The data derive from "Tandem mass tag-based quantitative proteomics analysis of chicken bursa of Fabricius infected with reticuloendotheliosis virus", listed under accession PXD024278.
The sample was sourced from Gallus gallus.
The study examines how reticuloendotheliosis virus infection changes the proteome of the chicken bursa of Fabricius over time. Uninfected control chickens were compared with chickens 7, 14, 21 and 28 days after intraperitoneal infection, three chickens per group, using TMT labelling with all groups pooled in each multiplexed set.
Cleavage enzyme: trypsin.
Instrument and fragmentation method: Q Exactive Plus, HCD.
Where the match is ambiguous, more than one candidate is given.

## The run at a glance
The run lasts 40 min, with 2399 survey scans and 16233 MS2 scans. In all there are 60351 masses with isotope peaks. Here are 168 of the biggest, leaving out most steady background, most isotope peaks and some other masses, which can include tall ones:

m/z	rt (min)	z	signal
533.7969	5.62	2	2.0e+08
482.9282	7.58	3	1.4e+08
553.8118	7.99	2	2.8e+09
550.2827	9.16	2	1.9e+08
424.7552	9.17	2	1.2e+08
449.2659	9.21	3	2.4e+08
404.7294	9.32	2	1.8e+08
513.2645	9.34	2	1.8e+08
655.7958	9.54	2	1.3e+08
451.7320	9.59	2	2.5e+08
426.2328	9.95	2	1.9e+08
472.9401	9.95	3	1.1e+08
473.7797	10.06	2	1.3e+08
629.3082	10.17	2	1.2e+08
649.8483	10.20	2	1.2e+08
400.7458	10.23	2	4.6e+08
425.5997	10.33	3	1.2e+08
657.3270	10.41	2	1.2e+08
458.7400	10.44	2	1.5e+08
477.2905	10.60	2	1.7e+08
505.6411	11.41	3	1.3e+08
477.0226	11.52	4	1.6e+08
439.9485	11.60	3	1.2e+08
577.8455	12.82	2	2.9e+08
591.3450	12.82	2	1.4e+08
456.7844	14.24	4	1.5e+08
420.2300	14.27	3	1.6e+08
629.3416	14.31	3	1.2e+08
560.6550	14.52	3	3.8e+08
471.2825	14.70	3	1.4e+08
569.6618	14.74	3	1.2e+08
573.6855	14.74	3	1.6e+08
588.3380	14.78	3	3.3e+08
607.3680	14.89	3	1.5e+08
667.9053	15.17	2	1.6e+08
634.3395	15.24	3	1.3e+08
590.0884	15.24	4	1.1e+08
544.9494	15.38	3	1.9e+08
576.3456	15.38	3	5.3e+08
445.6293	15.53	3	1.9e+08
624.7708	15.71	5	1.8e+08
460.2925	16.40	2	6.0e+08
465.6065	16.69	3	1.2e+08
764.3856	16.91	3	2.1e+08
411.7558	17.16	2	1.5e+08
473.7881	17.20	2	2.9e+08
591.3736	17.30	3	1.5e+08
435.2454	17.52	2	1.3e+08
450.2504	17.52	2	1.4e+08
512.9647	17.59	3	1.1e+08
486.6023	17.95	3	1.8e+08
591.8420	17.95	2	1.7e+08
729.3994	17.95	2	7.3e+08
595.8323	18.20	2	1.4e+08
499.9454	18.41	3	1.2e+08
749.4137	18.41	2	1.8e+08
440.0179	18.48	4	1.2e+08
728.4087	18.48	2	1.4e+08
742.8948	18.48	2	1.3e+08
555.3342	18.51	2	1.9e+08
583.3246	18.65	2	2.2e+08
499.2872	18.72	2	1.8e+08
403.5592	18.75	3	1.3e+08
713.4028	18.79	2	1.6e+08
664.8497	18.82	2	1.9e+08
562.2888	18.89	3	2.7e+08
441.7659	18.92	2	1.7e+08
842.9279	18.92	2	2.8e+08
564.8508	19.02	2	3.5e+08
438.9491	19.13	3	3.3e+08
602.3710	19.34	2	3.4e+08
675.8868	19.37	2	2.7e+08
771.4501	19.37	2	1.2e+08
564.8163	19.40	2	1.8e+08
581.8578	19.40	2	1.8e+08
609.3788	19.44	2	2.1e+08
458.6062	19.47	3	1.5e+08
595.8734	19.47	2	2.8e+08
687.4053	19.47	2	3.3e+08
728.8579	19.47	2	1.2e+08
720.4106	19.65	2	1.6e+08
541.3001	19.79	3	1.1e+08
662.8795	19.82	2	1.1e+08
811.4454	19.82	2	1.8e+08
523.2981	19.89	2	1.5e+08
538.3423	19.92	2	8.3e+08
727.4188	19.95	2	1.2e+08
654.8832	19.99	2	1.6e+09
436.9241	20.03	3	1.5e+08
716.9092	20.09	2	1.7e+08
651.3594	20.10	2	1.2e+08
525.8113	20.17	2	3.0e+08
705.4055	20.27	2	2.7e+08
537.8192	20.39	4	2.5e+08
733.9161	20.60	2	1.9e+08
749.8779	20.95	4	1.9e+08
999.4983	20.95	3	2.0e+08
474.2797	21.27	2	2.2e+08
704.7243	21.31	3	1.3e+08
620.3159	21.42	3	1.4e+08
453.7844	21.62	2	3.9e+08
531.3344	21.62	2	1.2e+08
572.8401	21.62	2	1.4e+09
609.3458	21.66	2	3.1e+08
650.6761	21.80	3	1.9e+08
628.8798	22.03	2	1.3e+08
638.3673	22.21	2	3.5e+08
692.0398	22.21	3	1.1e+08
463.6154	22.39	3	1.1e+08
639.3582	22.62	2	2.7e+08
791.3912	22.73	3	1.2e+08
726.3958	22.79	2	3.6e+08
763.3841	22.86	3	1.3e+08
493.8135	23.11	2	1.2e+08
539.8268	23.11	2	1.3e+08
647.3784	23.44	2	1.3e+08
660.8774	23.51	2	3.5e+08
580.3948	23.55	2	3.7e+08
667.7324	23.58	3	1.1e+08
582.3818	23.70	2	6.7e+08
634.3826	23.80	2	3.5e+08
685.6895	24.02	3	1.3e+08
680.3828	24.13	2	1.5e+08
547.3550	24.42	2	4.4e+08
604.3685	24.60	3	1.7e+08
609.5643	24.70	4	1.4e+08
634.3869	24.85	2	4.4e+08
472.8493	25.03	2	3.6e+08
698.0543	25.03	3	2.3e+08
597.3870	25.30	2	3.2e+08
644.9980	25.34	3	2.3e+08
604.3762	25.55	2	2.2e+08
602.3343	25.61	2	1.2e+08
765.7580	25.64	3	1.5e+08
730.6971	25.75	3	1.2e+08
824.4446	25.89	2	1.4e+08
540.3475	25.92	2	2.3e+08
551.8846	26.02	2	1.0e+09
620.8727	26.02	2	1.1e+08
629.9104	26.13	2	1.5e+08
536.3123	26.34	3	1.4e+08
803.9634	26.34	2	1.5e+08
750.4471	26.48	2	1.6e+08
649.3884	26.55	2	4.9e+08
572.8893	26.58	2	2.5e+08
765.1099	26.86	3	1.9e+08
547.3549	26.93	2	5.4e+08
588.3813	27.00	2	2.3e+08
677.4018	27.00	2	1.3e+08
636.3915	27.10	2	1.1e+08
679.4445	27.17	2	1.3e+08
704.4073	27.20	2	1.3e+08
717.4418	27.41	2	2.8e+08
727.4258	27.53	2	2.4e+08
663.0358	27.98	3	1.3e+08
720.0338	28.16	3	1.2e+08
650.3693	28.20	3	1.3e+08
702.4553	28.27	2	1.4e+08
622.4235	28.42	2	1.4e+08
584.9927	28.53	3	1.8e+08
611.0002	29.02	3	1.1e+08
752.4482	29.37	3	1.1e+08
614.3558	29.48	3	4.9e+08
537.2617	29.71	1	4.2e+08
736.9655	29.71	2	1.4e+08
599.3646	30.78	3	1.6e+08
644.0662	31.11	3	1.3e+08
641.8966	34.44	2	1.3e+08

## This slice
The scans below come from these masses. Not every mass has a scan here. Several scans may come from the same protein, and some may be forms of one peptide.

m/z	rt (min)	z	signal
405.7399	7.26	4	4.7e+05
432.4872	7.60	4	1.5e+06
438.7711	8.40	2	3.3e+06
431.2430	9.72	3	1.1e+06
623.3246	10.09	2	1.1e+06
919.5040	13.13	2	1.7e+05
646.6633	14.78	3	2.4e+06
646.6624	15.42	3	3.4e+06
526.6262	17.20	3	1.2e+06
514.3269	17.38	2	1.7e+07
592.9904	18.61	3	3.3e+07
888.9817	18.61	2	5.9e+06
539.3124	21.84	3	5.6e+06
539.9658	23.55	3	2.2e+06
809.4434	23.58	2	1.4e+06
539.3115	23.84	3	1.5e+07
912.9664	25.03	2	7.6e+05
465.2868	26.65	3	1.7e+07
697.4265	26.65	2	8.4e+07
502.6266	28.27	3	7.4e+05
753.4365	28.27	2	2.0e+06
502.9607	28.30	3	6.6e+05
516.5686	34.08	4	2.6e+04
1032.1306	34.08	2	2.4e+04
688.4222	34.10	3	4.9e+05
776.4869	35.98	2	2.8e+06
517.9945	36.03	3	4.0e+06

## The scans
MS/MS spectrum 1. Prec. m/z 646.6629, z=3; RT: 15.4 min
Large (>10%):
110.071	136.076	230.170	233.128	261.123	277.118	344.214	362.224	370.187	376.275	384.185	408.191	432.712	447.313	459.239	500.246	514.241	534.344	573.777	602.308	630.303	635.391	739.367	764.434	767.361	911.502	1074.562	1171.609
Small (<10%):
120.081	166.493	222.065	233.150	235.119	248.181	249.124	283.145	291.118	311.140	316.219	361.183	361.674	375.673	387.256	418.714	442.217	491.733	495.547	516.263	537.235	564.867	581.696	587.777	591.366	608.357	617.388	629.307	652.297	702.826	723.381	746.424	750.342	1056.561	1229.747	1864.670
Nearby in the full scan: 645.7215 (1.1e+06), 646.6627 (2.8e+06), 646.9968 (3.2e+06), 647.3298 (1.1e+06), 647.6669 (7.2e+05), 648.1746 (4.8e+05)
Matched peaks: 376.275: y1, 447.313: y2, 534.344: y3, 635.391: y4, 764.434: y5, 911.502: y6, 1074.562: y7, 1171.609: y8, 344.214: b1, 459.239: b2, 516.263: b3, 630.303: b4, 767.361: b5, 384.185: b5^2+, 432.712: b6^2+, 514.241: b7^2+, 587.777: b8^2+, 652.297: b9^2+, 702.826: b10^2+, 617.388: y4-H2O, 746.424: y5-H2O, 1056.561: y7-H2O, 442.217: b2-NH3, 750.342: b5-NH3, 375.673: b5-NH3^2+, 316.219: a1, 602.308: a4, 739.367: a5, 233.128: internal-PY-CO, 235.119: internal-HP, 249.124: internal-FE-CO, 261.123: internal-PY, 277.118: internal-FE, 283.145: internal-YF-CO, 311.140: internal-YF, 408.191: internal-PYF, 537.235: internal-PYFE, 110.071: immonium H, 120.081: immonium F, 136.076: immonium Y, 230.170: intact tag
Suggested sequence: [TMT6plex]-NN[Deamidated]GNHPYFETSAK[TMT6plex] (prob. 0.99)
Protein: small monomeric GTPase (RAB9A, Q5ZMI5)

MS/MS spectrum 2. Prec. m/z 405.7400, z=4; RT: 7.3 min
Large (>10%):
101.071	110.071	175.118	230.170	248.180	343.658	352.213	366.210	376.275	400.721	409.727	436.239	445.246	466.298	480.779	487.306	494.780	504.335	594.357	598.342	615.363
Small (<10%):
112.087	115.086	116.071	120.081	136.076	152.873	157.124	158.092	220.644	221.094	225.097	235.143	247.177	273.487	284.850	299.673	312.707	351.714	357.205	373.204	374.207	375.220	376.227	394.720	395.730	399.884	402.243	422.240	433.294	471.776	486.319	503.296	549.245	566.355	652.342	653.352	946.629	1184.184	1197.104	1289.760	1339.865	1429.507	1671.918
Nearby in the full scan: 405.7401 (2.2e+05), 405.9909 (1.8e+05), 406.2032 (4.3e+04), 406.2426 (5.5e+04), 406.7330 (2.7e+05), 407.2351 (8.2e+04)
Matched peaks: 376.275: y1, 504.335: y2, 466.298: b2, 594.357: b3, 366.210: b4^2+, 409.727: b5^2+, 273.487: b5^3+, 445.246: b6^2+, 494.780: b7^2+, 487.306: y2-NH3, 615.363: y3-NH3, 357.205: b4-H2O^2+, 400.721: b5-H2O^2+, 436.239: b6-H2O^2+, 566.355: a3, 225.097: internal-HS, 101.071: immonium Q, 110.071: immonium H, 230.170: intact tag
Suggested sequence: [TMT6plex]-VHQHSAVQQK[TMT6plex] (prob. 0.99)
Protein: Ubinuclein 2 (UBN2, A0A8V0YAW5)

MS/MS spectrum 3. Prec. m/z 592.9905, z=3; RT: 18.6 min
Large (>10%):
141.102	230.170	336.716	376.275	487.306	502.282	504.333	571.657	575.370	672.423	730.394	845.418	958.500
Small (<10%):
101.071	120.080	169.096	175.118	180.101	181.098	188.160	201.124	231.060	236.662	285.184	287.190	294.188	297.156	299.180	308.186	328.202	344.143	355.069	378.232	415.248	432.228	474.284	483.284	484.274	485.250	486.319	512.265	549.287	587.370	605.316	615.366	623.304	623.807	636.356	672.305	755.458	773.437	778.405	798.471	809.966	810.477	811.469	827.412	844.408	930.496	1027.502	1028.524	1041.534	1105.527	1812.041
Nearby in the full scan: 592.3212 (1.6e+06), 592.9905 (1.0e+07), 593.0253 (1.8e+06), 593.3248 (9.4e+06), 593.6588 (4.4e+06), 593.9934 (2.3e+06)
Matched peaks: 376.275: y1, 504.333: y2, 575.370: y3, 672.423: y4, 336.716: y4^2+, 287.190: b1, 415.248: b2, 502.282: b3, 615.366: b4, 730.394: b5, 845.418: b6, 958.500: b7, 1105.527: b8, 486.319: y2-H2O, 487.306: y2-NH3, 328.202: y4-NH3^2+, 755.458: y5-CH4SO, 484.274: b3-H2O, 485.250: b3-NH3, 827.412: b6-H2O, 1041.534: b8-CH4SO, 474.284: a3, 587.370: a4, 571.657: precursor-CH4SO^3+, 141.102: internal-PA-CO, 169.096: internal-PA, 201.124: internal-SI, 231.060: internal-DD, 297.156: internal-PAQ, 344.143: internal-IDD, 101.071: immonium Q, 230.170: intact tag
Suggested sequence: [TMT6plex]-GQSIDDLM[Oxidation]PAQK[TMT6plex] (prob. 0.99)
Protein: Creatine kinase B-type (CKB, P05122)

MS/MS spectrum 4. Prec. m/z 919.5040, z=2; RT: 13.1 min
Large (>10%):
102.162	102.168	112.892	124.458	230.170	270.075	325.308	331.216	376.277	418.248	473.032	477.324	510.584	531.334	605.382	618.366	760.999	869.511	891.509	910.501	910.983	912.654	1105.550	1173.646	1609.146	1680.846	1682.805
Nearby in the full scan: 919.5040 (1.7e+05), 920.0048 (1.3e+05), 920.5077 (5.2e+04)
Matched peaks: 376.277: y1, 477.324: y2, 605.382: y4, 891.509: y7, 331.216: b1, 418.248: b2, 531.334: b3, 618.366: b4, 910.501: precursor-H2O^2+, 910.983: precursor-NH3^2+, 230.170: intact tag
Suggested sequence: [TMT6plex]-TSLSGGAGSGTQGATK[TMT6plex] (prob. 0.99)
Protein: Ubinuclein 2 (UBN2, A0A8V0YAW5)

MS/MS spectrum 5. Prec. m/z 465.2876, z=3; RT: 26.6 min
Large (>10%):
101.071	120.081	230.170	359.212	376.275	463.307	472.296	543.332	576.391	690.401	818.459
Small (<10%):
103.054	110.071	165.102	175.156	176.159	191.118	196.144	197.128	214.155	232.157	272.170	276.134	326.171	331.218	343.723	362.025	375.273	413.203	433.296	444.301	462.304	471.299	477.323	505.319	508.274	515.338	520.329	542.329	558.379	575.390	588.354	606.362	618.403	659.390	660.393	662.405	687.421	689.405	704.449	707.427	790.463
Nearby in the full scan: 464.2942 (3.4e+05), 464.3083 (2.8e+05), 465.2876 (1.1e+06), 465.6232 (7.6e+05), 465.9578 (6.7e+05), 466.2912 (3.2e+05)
Matched peaks: 376.275: y1, 463.307: y2, 232.157: y2^2+, 576.391: y3, 704.449: y4, 359.212: b1, 472.296: b2, 543.332: b3, 690.401: b4, 818.459: b5, 558.379: y3-H2O, 687.421: y4-NH3, 343.723: y4-H2O^2+, 331.218: a1, 444.301: a2, 515.338: a3, 662.405: a4, 790.463: a5, 276.134: internal-FQ, 101.071: immonium Q, 120.081: immonium F, 230.170: intact tag
Suggested sequence: [TMT6plex]-ELAFQISK[TMT6plex] (prob. 0.99)
Protein: Spliceosome RNA helicase DDX39B (DDX39B, Q5ZHZ0)

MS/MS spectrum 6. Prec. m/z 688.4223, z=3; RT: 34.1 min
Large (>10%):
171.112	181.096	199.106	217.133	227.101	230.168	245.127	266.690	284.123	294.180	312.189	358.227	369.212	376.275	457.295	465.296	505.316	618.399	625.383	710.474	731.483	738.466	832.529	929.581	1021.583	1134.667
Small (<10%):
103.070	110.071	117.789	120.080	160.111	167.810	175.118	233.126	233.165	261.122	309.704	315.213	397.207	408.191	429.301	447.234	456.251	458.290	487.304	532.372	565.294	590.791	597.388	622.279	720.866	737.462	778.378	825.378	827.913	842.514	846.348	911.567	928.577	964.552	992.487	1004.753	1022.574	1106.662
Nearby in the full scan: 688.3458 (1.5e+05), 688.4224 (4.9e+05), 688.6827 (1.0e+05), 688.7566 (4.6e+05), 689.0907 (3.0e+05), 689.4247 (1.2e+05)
Matched peaks: 376.275: y1, 505.316: y2, 618.399: y3, 309.704: y3^2+, 731.483: y4, 832.529: y5, 929.581: y6, 465.296: y6^2+, 358.227: b1, 457.295: b2, 625.383: b4, 738.466: b5, 1021.583: b8, 1134.667: b9, 487.304: y2-H2O, 911.567: y6-H2O, 429.301: a2, 597.388: a4, 710.474: a5, 171.112: internal-GL, 181.096: internal-PT-H2O, 199.106: internal-PT, 227.101: internal-PE, 284.123: internal-PEG, 294.180: internal-LPT-H2O, 312.189: internal-LPT, 369.212: internal-GLPT, 397.207: internal-LPEG, 565.294: internal-PALPEG, 230.168: intact tag
Suggested sequence: [TMT6plex]-QVPALPEGLPTLLEK[TMT6plex] (prob. 0.99)
Protein: Ubinuclein 2 (UBN2, A0A8V0YAW5)

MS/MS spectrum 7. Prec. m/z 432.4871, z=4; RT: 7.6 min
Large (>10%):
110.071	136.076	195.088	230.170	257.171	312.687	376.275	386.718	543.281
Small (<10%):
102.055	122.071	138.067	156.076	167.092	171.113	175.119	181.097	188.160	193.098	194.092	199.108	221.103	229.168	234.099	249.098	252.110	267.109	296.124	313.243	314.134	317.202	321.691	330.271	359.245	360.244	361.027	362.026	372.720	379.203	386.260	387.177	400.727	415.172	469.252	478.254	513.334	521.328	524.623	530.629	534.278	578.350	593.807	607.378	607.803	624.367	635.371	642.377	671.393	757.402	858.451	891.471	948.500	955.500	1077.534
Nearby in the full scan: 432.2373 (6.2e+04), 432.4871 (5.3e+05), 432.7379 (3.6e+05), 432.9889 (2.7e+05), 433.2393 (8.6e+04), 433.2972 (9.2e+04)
Matched peaks: 376.275: y1, 513.334: y2, 257.171: y2^2+, 642.377: y3, 321.691: y3^2+, 757.402: y4, 379.203: y4^2+, 858.451: y5, 955.500: y6, 478.254: y6^2+, 530.629: y10^3+, 195.088: b2, 252.110: b3, 415.172: b4, 386.718: b5^2+, 543.281: b8^2+, 607.803: b9^2+, 359.245: y1-NH3, 624.367: y3-H2O, 312.687: y3-H2O^2+, 469.252: y6-H2O^2+, 234.099: b3-H2O, 534.278: b8-H2O^2+, 167.092: a2, 387.177: a4, 171.113: internal-PT-CO, 181.097: internal-PT-H2O, 199.108: internal-PT, 249.098: internal-EH-H2O, 267.109: internal-EH, 296.124: internal-PTD-H2O, 314.134: internal-PTD, 521.328: internal-YK[TMT6plex], 578.350: internal-GYK[TMT6plex], 635.371: internal-GGYK[TMT6plex], 671.393: internal-K[TMT6plex]PTD, 102.055: immonium E, 110.071: immonium H, 136.076: immonium Y, 230.170: intact tag
Suggested sequence: HGGYK[TMT6plex]PTDEHK[TMT6plex] (prob. 0.99)
Protein: Creatine kinase B-type (CKB, P05122)

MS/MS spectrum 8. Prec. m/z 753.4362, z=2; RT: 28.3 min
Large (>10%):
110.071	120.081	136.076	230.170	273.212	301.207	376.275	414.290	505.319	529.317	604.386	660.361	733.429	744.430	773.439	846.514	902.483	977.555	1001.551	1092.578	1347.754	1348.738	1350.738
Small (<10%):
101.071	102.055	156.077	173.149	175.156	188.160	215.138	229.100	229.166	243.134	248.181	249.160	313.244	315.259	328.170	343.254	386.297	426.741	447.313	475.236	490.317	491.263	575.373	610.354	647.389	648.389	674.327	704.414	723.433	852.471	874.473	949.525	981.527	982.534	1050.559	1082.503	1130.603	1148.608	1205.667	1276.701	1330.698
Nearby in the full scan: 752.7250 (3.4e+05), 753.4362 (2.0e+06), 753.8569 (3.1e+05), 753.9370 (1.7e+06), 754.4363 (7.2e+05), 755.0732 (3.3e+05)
Matched peaks: 376.275: y1, 505.319: y2, 604.386: y3, 733.429: y4, 846.514: y5, 977.555: y6, 1092.578: y7, 1205.667: y8, 301.207: b1, 414.290: b2, 529.317: b3, 660.361: b4, 773.439: b5, 902.483: b6, 1001.551: b7, 1130.603: b8, 273.212: a1, 386.297: a2, 744.430: precursor-H2O^2+, 215.138: internal-LE-CO, 243.134: internal-LE, 102.055: immonium E, 230.170: intact tag
Suggested sequence: [TMT6plex]-ALDMLEVEK[TMT6plex] (prob. 0.99)
Protein: Exportin-5 (XPO5, F1NBL6)
Looks chimeric with: [TMT6plex]-HATALEELSEQLEQAK[TMT6plex] (3+, m/z 752.41): 447.313: y2, 575.373: y3, 610.354: b4, 704.414: y4, 723.433: b5, 852.471: b6

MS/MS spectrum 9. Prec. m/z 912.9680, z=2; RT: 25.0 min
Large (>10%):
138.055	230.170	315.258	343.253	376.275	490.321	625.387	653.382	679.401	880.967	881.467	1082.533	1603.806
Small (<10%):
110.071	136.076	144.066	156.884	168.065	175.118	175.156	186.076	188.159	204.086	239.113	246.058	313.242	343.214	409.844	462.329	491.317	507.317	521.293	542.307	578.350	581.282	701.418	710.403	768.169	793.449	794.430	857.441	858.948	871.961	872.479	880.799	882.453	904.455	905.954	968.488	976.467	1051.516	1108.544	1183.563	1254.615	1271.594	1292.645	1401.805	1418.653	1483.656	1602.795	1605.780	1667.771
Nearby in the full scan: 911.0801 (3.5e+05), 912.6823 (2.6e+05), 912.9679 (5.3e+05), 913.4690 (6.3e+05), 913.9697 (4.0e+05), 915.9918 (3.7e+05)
Matched peaks: 376.275: y1, 507.317: y2, 578.350: y3, 679.401: y4, 794.430: y5, 881.467: y6, 968.488: y7, 343.253: b1, 490.321: b2, 653.382: b3, 710.403: b4, 857.441: b5, 1108.544: y9-CH4SO, 1082.533: b8-CH4SO, 1254.615: b10-CH4SO, 315.258: a1, 462.329: a2, 625.387: a3, 880.967: precursor-CH4SO^2+, 904.455: precursor-NH3^2+, 136.076: immonium Y, 230.170: intact tag
Suggested sequence: [TMT6plex]-LFYGM[Oxidation]SSDTAMK[TMT6plex] (prob. 0.99)
Protein: GMP reductase (GMPR, Q5ZJA6)

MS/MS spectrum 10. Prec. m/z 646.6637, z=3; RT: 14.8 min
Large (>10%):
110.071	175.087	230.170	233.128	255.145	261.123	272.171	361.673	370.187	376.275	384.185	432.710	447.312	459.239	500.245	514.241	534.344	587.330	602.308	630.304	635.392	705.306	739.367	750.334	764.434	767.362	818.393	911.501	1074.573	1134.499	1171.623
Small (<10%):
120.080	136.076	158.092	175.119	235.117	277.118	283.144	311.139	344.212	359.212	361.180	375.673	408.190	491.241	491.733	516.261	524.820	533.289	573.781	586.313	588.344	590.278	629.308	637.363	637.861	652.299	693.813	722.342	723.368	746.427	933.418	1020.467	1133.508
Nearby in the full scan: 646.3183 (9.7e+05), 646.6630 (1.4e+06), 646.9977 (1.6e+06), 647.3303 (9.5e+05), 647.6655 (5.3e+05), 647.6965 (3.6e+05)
The same precursor as scan 1. Shared peaks include scan 1's y1, y2, y3, y4, y5, y6, y7 and y8.
Matched peaks: 376.275: y1, 447.312: y2, 534.344: y3, 635.392: y4, 764.434: y5, 911.501: y6, 1074.573: y7, 1171.623: y8, 586.313: y8^2+, 344.212: b1, 459.239: b2, 516.261: b3, 630.304: b4, 767.362: b5, 384.185: b5^2+, 432.710: b6^2+, 514.241: b7^2+, 652.299: b9^2+, 746.427: y5-H2O, 750.334: b5-NH3, 375.673: b5-NH3^2+, 693.813: b10-H2O^2+, 602.308: a4, 739.367: a5, 233.128: internal-PY-CO, 235.117: internal-HP, 261.123: internal-PY, 277.118: internal-FE, 283.144: internal-YF-CO, 311.139: internal-YF, 408.190: internal-PYF, 110.071: immonium H, 120.080: immonium F, 136.076: immonium Y, 230.170: intact tag
Suggested sequence: [TMT6plex]-NN[Deamidated]GNHPYFETSAK[TMT6plex] (prob. 0.98)
Protein: small monomeric GTPase (RAB9A, Q5ZMI5)

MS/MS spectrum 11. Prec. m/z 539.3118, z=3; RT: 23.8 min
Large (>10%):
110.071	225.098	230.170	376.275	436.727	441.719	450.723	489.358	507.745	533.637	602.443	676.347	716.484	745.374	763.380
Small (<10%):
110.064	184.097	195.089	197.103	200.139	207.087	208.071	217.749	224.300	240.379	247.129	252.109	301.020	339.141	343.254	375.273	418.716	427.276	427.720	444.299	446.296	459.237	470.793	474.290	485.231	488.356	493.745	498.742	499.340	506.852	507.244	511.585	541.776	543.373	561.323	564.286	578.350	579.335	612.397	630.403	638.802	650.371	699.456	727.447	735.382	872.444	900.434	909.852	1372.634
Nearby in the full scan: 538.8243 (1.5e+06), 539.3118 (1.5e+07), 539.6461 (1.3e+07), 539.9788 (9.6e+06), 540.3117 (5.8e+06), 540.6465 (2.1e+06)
Matched peaks: 376.275: y1, 489.358: y2, 602.443: y3, 716.484: y4, 427.276: y5^2+, 470.793: y6^2+, 474.290: b2, 561.323: b3, 676.347: b4, 763.380: b5, 900.434: b6, 450.723: b6^2+, 507.745: b7^2+, 564.286: b8^2+, 699.456: y4-NH3, 745.374: b5-H2O, 441.719: b6-H2O^2+, 498.742: b7-H2O^2+, 446.296: a2, 735.382: a5, 872.444: a6, 533.637: precursor-NH3^3+, 197.103: internal-SH-CO, 207.087: internal-SH-H2O, 225.098: internal-SH, 252.109: internal-HN, 339.141: internal-SHN, 110.071: immonium H, 230.170: intact tag
Suggested sequence: [TMT6plex]-PFSN[Deamidated]SHNLLK[TMT6plex] (prob. 0.99)
Protein: Creatine kinase B-type (CKB, P05122)

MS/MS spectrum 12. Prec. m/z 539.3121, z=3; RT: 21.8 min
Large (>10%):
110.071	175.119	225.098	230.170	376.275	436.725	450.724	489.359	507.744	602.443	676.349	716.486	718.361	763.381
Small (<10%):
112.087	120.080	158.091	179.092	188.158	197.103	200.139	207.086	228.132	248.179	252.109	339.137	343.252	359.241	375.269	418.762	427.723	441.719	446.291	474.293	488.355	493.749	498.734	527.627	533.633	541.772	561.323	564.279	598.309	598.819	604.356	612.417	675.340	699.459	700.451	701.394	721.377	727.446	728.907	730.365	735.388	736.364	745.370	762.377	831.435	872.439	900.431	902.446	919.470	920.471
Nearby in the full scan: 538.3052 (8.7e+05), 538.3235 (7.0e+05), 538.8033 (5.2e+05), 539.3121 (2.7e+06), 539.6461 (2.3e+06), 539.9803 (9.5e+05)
Same precursor as scan 11, but 2 min earlier. Recurring here: that scan's b5, b6, b6^2+, b7^2+, y1, y2, y3 and y4.
Matched peaks: 376.275: y1, 489.359: y2, 602.443: y3, 716.486: y4, 474.293: b2, 561.323: b3, 676.349: b4, 763.381: b5, 900.431: b6, 450.724: b6^2+, 507.744: b7^2+, 699.459: y4-NH3, 418.762: y5-NH3^2+, 745.370: b5-H2O, 441.719: b6-H2O^2+, 498.734: b7-H2O^2+, 446.291: a2, 735.388: a5, 533.633: precursor-NH3^3+, 197.103: internal-SH-CO, 200.139: internal-NL-CO, 207.086: internal-SH-H2O, 225.098: internal-SH, 228.132: internal-NL, 252.109: internal-HN, 110.071: immonium H, 120.080: immonium F, 230.170: intact tag
Suggested sequence: [TMT6plex]-PFSN[Deamidated]SHNLLK[TMT6plex] (prob. 0.99)
Protein: Creatine kinase B-type (CKB, P05122)

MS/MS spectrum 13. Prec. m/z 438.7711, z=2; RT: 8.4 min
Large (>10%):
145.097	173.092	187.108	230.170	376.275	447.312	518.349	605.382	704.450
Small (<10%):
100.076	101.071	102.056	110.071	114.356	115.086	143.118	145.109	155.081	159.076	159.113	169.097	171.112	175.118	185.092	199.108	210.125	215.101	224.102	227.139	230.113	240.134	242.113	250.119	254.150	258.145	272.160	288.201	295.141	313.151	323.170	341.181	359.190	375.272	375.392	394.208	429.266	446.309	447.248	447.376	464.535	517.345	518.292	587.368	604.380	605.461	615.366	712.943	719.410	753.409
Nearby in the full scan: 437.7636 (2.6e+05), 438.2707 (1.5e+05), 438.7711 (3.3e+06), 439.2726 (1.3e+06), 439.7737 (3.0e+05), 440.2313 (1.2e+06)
Matched peaks: 376.275: y1, 447.312: y2, 518.349: y3, 605.382: y4, 704.450: y5, 173.092: b2, 272.160: b3, 359.190: b4, 587.368: y4-H2O, 155.081: b2-H2O, 254.150: b3-H2O, 341.181: b4-H2O, 145.097: a2, 143.118: internal-AV-CO, 159.076: internal-SA, 159.113: internal-VS-CO, 169.097: internal-VS-H2O, 171.112: internal-AV, 187.108: internal-VS, 230.113: internal-SAA, 240.134: internal-AVS-H2O, 258.145: internal-AVS, 230.170: intact tag
Suggested sequence: TAVSAAK[TMT6plex] (prob. 0.98)
Protein: Large ribosomal subunit protein eL24 (RPL24, A0A8V0XU45)

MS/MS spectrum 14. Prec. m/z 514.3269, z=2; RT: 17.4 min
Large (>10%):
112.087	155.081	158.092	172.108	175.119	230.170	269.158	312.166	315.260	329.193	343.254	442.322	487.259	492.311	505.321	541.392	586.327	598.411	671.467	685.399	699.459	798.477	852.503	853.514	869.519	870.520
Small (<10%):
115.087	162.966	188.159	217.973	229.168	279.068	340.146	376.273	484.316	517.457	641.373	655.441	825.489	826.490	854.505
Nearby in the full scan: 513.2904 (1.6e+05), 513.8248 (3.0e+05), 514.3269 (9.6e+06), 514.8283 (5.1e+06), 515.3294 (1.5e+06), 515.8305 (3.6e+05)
Matched peaks: 175.119: y1, 329.193: y3, 487.259: y5, 586.327: y6, 685.399: y7, 343.254: b1, 442.322: b2, 541.392: b3, 598.411: b4, 699.459: b5, 158.092: y1-NH3, 312.166: y3-NH3, 315.260: a1, 671.467: a5, 505.321: precursor-H2O^2+, 155.081: internal-PG, 112.087: immonium R-NH3, 230.170: intact tag
Suggested sequence: [TMT6plex]-IVVGTPGR (prob. 0.99)
Protein: Spliceosome RNA helicase DDX39B (DDX39B, Q5ZHZ0) (or a close relative)

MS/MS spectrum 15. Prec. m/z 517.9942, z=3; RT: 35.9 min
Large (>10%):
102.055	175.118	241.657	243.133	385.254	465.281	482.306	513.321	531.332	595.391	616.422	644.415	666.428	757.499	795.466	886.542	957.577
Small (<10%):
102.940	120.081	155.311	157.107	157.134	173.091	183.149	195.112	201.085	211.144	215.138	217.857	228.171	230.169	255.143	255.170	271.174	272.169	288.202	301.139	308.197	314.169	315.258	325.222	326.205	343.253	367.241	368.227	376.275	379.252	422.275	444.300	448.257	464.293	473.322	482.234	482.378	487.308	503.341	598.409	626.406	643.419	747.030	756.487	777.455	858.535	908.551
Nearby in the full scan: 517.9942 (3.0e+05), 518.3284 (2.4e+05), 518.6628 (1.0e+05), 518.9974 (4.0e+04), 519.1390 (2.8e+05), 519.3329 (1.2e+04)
Matched peaks: 175.118: y1, 288.202: y2, 385.254: y3, 482.306: y4, 241.657: y4^2+, 595.391: y5, 666.428: y6, 795.466: y7, 908.551: y8, 343.253: b1, 444.300: b2, 531.332: b3, 644.415: b4, 757.499: b5, 886.542: b6, 957.577: b7, 157.107: y1-H2O, 271.174: y2-NH3, 367.241: y3-H2O, 368.227: y3-NH3, 464.293: y4-H2O, 465.281: y4-NH3, 777.455: y7-H2O, 513.321: b3-H2O, 626.406: b4-H2O, 315.258: a1, 503.341: a3, 616.422: a4, 173.091: internal-EA-CO, 183.149: internal-IP-CO, 195.112: internal-PP, 201.085: internal-EA, 211.144: internal-IP, 215.138: internal-LE-CO, 243.133: internal-LE, 308.197: internal-IPP, 314.169: internal-LEA, 102.055: immonium E, 230.169: intact tag
Suggested sequence: [TMT6plex]-LTSILEAIPPIR (prob. 0.99)
Protein: GMP reductase (GMPR, Q5ZJA6)

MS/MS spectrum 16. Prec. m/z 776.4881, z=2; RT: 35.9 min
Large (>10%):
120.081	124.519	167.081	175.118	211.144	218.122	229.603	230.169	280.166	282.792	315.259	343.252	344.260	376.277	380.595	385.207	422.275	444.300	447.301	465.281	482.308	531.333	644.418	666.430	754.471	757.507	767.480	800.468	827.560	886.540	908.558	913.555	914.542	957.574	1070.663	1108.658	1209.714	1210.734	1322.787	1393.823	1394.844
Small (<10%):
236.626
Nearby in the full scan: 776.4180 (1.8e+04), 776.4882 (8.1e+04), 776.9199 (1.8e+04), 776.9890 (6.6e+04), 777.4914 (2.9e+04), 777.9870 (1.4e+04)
Same neutral mass as scan 15, in a different charge state and at about the same time. The peaks in common include scan 15's b4, b5, b6, b7, y1, y4, y6 and y8.
Matched peaks: 175.118: y1, 482.308: y4, 666.430: y6, 908.558: y8, 1108.658: y10, 1209.714: y11, 343.252: b1, 444.300: b2, 531.333: b3, 644.418: b4, 757.507: b5, 886.540: b6, 957.574: b7, 1070.663: b8, 465.281: y4-NH3, 315.259: a1, 767.480: precursor-H2O^2+, 211.144: internal-IP, 230.169: intact tag
Suggested sequence: [TMT6plex]-LTSILEAIPPIR (prob. 0.99)
Protein: GMP reductase (GMPR, Q5ZJA6)

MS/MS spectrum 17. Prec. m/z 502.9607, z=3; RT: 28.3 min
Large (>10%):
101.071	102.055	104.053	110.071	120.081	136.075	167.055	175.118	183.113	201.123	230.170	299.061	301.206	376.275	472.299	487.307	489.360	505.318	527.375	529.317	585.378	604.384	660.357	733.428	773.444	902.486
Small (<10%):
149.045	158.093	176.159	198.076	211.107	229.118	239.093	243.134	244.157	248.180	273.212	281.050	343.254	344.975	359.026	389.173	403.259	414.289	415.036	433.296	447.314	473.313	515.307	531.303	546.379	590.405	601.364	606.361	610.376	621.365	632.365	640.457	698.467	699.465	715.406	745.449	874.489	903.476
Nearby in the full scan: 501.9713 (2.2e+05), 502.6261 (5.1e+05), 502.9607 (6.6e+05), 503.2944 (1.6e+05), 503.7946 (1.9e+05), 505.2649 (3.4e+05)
Matched peaks: 376.275: y1, 505.318: y2, 604.384: y3, 733.428: y4, 301.206: b1, 414.289: b2, 529.317: b3, 660.357: b4, 773.444: b5, 902.486: b6, 487.307: y2-H2O, 244.157: y2-H2O^2+, 273.212: a1, 632.365: a4, 745.449: a5, 874.489: a6, 201.123: internal-LD-CO, 229.118: internal-LD, 243.134: internal-LE, 102.055: immonium E, 104.053: immonium M, 230.170: intact tag
Suggested sequence: [TMT6plex]-ALDMLEVEK[TMT6plex] isolated at M+1 (prob. 0.99)
Protein: Exportin-5 (XPO5, F1NBL6)

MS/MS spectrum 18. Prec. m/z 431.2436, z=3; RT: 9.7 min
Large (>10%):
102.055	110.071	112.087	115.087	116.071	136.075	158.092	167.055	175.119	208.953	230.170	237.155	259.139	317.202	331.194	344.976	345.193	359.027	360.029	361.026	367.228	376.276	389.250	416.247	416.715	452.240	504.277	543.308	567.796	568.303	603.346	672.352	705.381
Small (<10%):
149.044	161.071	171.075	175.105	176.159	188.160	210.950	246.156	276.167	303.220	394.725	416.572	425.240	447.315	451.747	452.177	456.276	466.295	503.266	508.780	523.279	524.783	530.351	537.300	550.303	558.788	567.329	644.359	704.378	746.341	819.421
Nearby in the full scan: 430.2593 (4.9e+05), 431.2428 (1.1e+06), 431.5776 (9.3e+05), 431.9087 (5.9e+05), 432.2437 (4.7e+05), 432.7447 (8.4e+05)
Matched peaks: 175.119: y1, 276.167: y2, 389.250: y3, 504.277: y4, 603.346: y5, 819.421: y7, 317.202: b1, 237.155: b2^2+, 345.193: b4^2+, 394.725: b5^2+, 452.240: b6^2+, 508.780: b7^2+, 158.092: y1-NH3, 259.139: y2-NH3, 456.276: b2-NH3, 543.308: b3-NH3, 672.352: b4-NH3, 550.303: b8-H2O^2+, 425.240: precursor-H2O^3+, 102.055: immonium E, 112.087: immonium R-NH3, 230.170: intact tag
Suggested sequence: [TMT6plex]-SRSEVDLTR (prob. 0.99)
Protein: GMP reductase (GMPR, Q5ZJA6)

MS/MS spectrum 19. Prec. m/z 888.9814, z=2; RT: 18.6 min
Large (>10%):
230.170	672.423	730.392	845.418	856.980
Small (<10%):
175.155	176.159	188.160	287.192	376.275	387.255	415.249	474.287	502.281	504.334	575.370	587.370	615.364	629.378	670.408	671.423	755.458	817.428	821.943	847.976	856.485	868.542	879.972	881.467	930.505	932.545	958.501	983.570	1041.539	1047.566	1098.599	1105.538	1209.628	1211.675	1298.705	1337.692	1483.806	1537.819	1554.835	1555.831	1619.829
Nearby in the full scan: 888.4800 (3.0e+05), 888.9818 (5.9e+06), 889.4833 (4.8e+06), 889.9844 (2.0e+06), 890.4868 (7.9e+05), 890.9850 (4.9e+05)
The same neutral mass as scan 3, at another charge and at about the same time. Shared peaks include that scan's b5, b6, b7, b8, y1, y2, y3 and y4.
Matched peaks: 376.275: y1, 504.334: y2, 575.370: y3, 672.423: y4, 932.545: y6, 1047.566: y7, 287.192: b1, 415.249: b2, 502.281: b3, 615.364: b4, 730.392: b5, 845.418: b6, 958.501: b7, 1105.538: b8, 755.458: y5-CH4SO, 868.542: y6-CH4SO, 983.570: y7-CH4SO, 1098.599: y8-CH4SO, 1211.675: y9-CH4SO, 1298.705: y10-CH4SO, 1041.539: b8-CH4SO, 1209.628: b10-CH4SO, 1337.692: b11-CH4SO, 387.255: a2, 474.287: a3, 587.370: a4, 817.428: a6, 930.505: a7, 856.980: precursor-CH4SO^2+, 879.972: precursor-H2O^2+, 230.170: intact tag
Suggested sequence: [TMT6plex]-GQSIDDLM[Oxidation]PAQK[TMT6plex] (prob. 0.99)
Protein: Creatine kinase B-type (CKB, P05122)

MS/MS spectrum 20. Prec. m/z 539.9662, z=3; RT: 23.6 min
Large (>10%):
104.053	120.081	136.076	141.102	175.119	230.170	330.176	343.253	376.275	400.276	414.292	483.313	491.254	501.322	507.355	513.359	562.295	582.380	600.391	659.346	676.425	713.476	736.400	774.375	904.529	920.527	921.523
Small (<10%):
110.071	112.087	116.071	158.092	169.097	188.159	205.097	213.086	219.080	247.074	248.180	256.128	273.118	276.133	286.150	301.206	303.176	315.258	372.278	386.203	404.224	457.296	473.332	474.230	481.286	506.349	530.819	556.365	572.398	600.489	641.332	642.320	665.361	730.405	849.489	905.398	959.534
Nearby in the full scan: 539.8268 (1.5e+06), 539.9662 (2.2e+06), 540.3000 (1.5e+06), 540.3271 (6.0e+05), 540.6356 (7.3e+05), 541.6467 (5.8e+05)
Matched peaks: 175.119: y1, 303.176: y2, 404.224: y3, 491.254: y4, 562.295: y5, 659.346: y6, 330.176: y6^2+, 774.375: y7, 301.206: b1, 400.276: b2, 501.322: b3, 600.391: b4, 713.476: b5, 959.534: b7, 158.092: y1-NH3, 286.150: y2-NH3, 474.230: y4-NH3, 641.332: y6-H2O, 642.320: y6-NH3, 483.313: b3-H2O, 582.380: b4-H2O, 372.278: a2, 473.332: a3, 572.398: a4, 141.102: internal-PA-CO, 169.097: internal-PA, 213.086: internal-DP, 219.080: internal-MD-CO, 247.074: internal-MD, 256.128: internal-PAS, 104.053: immonium M, 112.087: immonium R-NH3, 230.170: intact tag
Suggested sequence: [TMT6plex]-AVTVIMDPASTQR (prob. 0.99)
Protein: Exportin-5 (XPO5, F1NBL6)

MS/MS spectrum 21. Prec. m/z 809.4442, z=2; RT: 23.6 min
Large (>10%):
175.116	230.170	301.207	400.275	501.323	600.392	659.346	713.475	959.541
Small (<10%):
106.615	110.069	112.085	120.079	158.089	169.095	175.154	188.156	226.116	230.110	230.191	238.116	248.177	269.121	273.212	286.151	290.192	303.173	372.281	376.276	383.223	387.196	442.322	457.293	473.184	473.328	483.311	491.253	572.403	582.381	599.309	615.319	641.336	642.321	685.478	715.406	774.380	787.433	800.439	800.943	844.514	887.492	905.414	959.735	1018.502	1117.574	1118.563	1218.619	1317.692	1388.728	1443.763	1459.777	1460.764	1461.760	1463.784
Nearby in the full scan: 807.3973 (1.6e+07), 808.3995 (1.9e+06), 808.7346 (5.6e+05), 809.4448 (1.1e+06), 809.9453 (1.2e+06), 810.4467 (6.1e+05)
The same neutral mass as scan 20, in a different charge state and at about the same time. Recurring here: that scan's b4, b5, b7, y1, y2, y4, y6 and y7.
Matched peaks: 175.116: y1, 303.173: y2, 491.253: y4, 659.346: y6, 774.380: y7, 905.414: y8, 1018.502: y9, 1117.574: y10, 1218.619: y11, 1317.692: y12, 301.207: b1, 400.275: b2, 501.323: b3, 600.392: b4, 713.475: b5, 844.514: b6, 959.541: b7, 1443.763: b12, 286.151: y2-NH3, 387.196: y3-NH3, 641.336: y6-H2O, 642.321: y6-NH3, 483.311: b3-H2O, 582.381: b4-H2O, 273.212: a1, 372.281: a2, 473.328: a3, 685.478: a5, 800.439: precursor-H2O^2+, 800.943: precursor-NH3^2+, 112.085: immonium R-NH3, 230.170: intact tag
Suggested sequence: [TMT6plex]-AVTVIMDPASTQR (prob. 0.99)
Protein: Exportin-5 (XPO5, F1NBL6)

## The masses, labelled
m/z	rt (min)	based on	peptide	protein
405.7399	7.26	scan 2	[TMT6plex]-VHQHSAVQQK[TMT6plex]	UBN2
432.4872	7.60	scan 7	HGGYK[TMT6plex]PTDEHK[TMT6plex]	CKB
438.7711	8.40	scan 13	TAVSAAK[TMT6plex]	RPL24
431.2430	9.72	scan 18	[TMT6plex]-SRSEVDLTR	GMPR
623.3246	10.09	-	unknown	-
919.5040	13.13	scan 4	[TMT6plex]-TSLSGGAGSGTQGATK[TMT6plex]	UBN2
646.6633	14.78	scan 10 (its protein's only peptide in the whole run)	[TMT6plex]-NN[Deamidated]GNHPYFETSAK[TMT6plex]	RAB9A (rests on one peptide)
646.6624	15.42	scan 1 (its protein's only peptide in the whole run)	[TMT6plex]-NN[Deamidated]GNHPYFETSAK[TMT6plex]	RAB9A (rests on one peptide)
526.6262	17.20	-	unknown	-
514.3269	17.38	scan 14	[TMT6plex]-IVVGTPGR	DDX39B (or a close relative)
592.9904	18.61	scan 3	[TMT6plex]-GQSIDDLM[Oxidation]PAQK[TMT6plex]	CKB
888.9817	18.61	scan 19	[TMT6plex]-GQSIDDLM[Oxidation]PAQK[TMT6plex]	CKB
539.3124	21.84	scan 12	[TMT6plex]-PFSN[Deamidated]SHNLLK[TMT6plex]	CKB
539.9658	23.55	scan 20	[TMT6plex]-AVTVIMDPASTQR	XPO5
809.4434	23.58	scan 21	[TMT6plex]-AVTVIMDPASTQR	XPO5
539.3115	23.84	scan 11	[TMT6plex]-PFSN[Deamidated]SHNLLK[TMT6plex]	CKB
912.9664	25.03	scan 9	[TMT6plex]-LFYGM[Oxidation]SSDTAMK[TMT6plex]	GMPR
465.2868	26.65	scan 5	[TMT6plex]-ELAFQISK[TMT6plex]	DDX39B
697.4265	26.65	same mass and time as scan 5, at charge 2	[TMT6plex]-ELAFQISK[TMT6plex]	DDX39B
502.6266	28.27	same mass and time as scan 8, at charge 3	[TMT6plex]-ALDMLEVEK[TMT6plex]	XPO5
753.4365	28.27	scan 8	[TMT6plex]-ALDMLEVEK[TMT6plex]	XPO5
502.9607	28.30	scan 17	[TMT6plex]-ALDMLEVEK[TMT6plex] isolated at M+1	XPO5
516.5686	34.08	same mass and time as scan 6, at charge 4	[TMT6plex]-QVPALPEGLPTLLEK[TMT6plex]	UBN2
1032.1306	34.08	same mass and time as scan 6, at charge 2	[TMT6plex]-QVPALPEGLPTLLEK[TMT6plex]	UBN2
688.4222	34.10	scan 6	[TMT6plex]-QVPALPEGLPTLLEK[TMT6plex]	UBN2
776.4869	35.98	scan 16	[TMT6plex]-LTSILEAIPPIR	GMPR
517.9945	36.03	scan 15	[TMT6plex]-LTSILEAIPPIR	GMPR

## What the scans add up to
- Scans 2, 4 and 6: 3 peptides of Ubinuclein 2 (UBN2, A0A8V0YAW5). These scans cover residues 429-443, 906-915 and 1149-1164 of its 1314 residues.
- Scans 3, 7, 11, 12 and 19: 3 peptides of Creatine kinase B-type (CKB, P05122). These scans cover residues 2-11, 97-107 and 370-381 of its 381 residues.
- Scans 5 and 14: 2 peptides of Spliceosome RNA helicase DDX39B (DDX39B, Q5ZHZ0). These scans cover residues 124-131 and 168-175 of its 428 residues. 1 of the peptides could also come from a close relative.
- Scans 8, 17, 20 and 21: 2 peptides of Exportin-5 (XPO5, F1NBL6). These scans cover residues 16-28 and 803-811 of its 1206 residues.
- Scans 9, 15, 16 and 18: 3 peptides of GMP reductase (GMPR, Q5ZJA6). These scans cover residues 26-34, 113-124 and 265-276 of its 345 residues.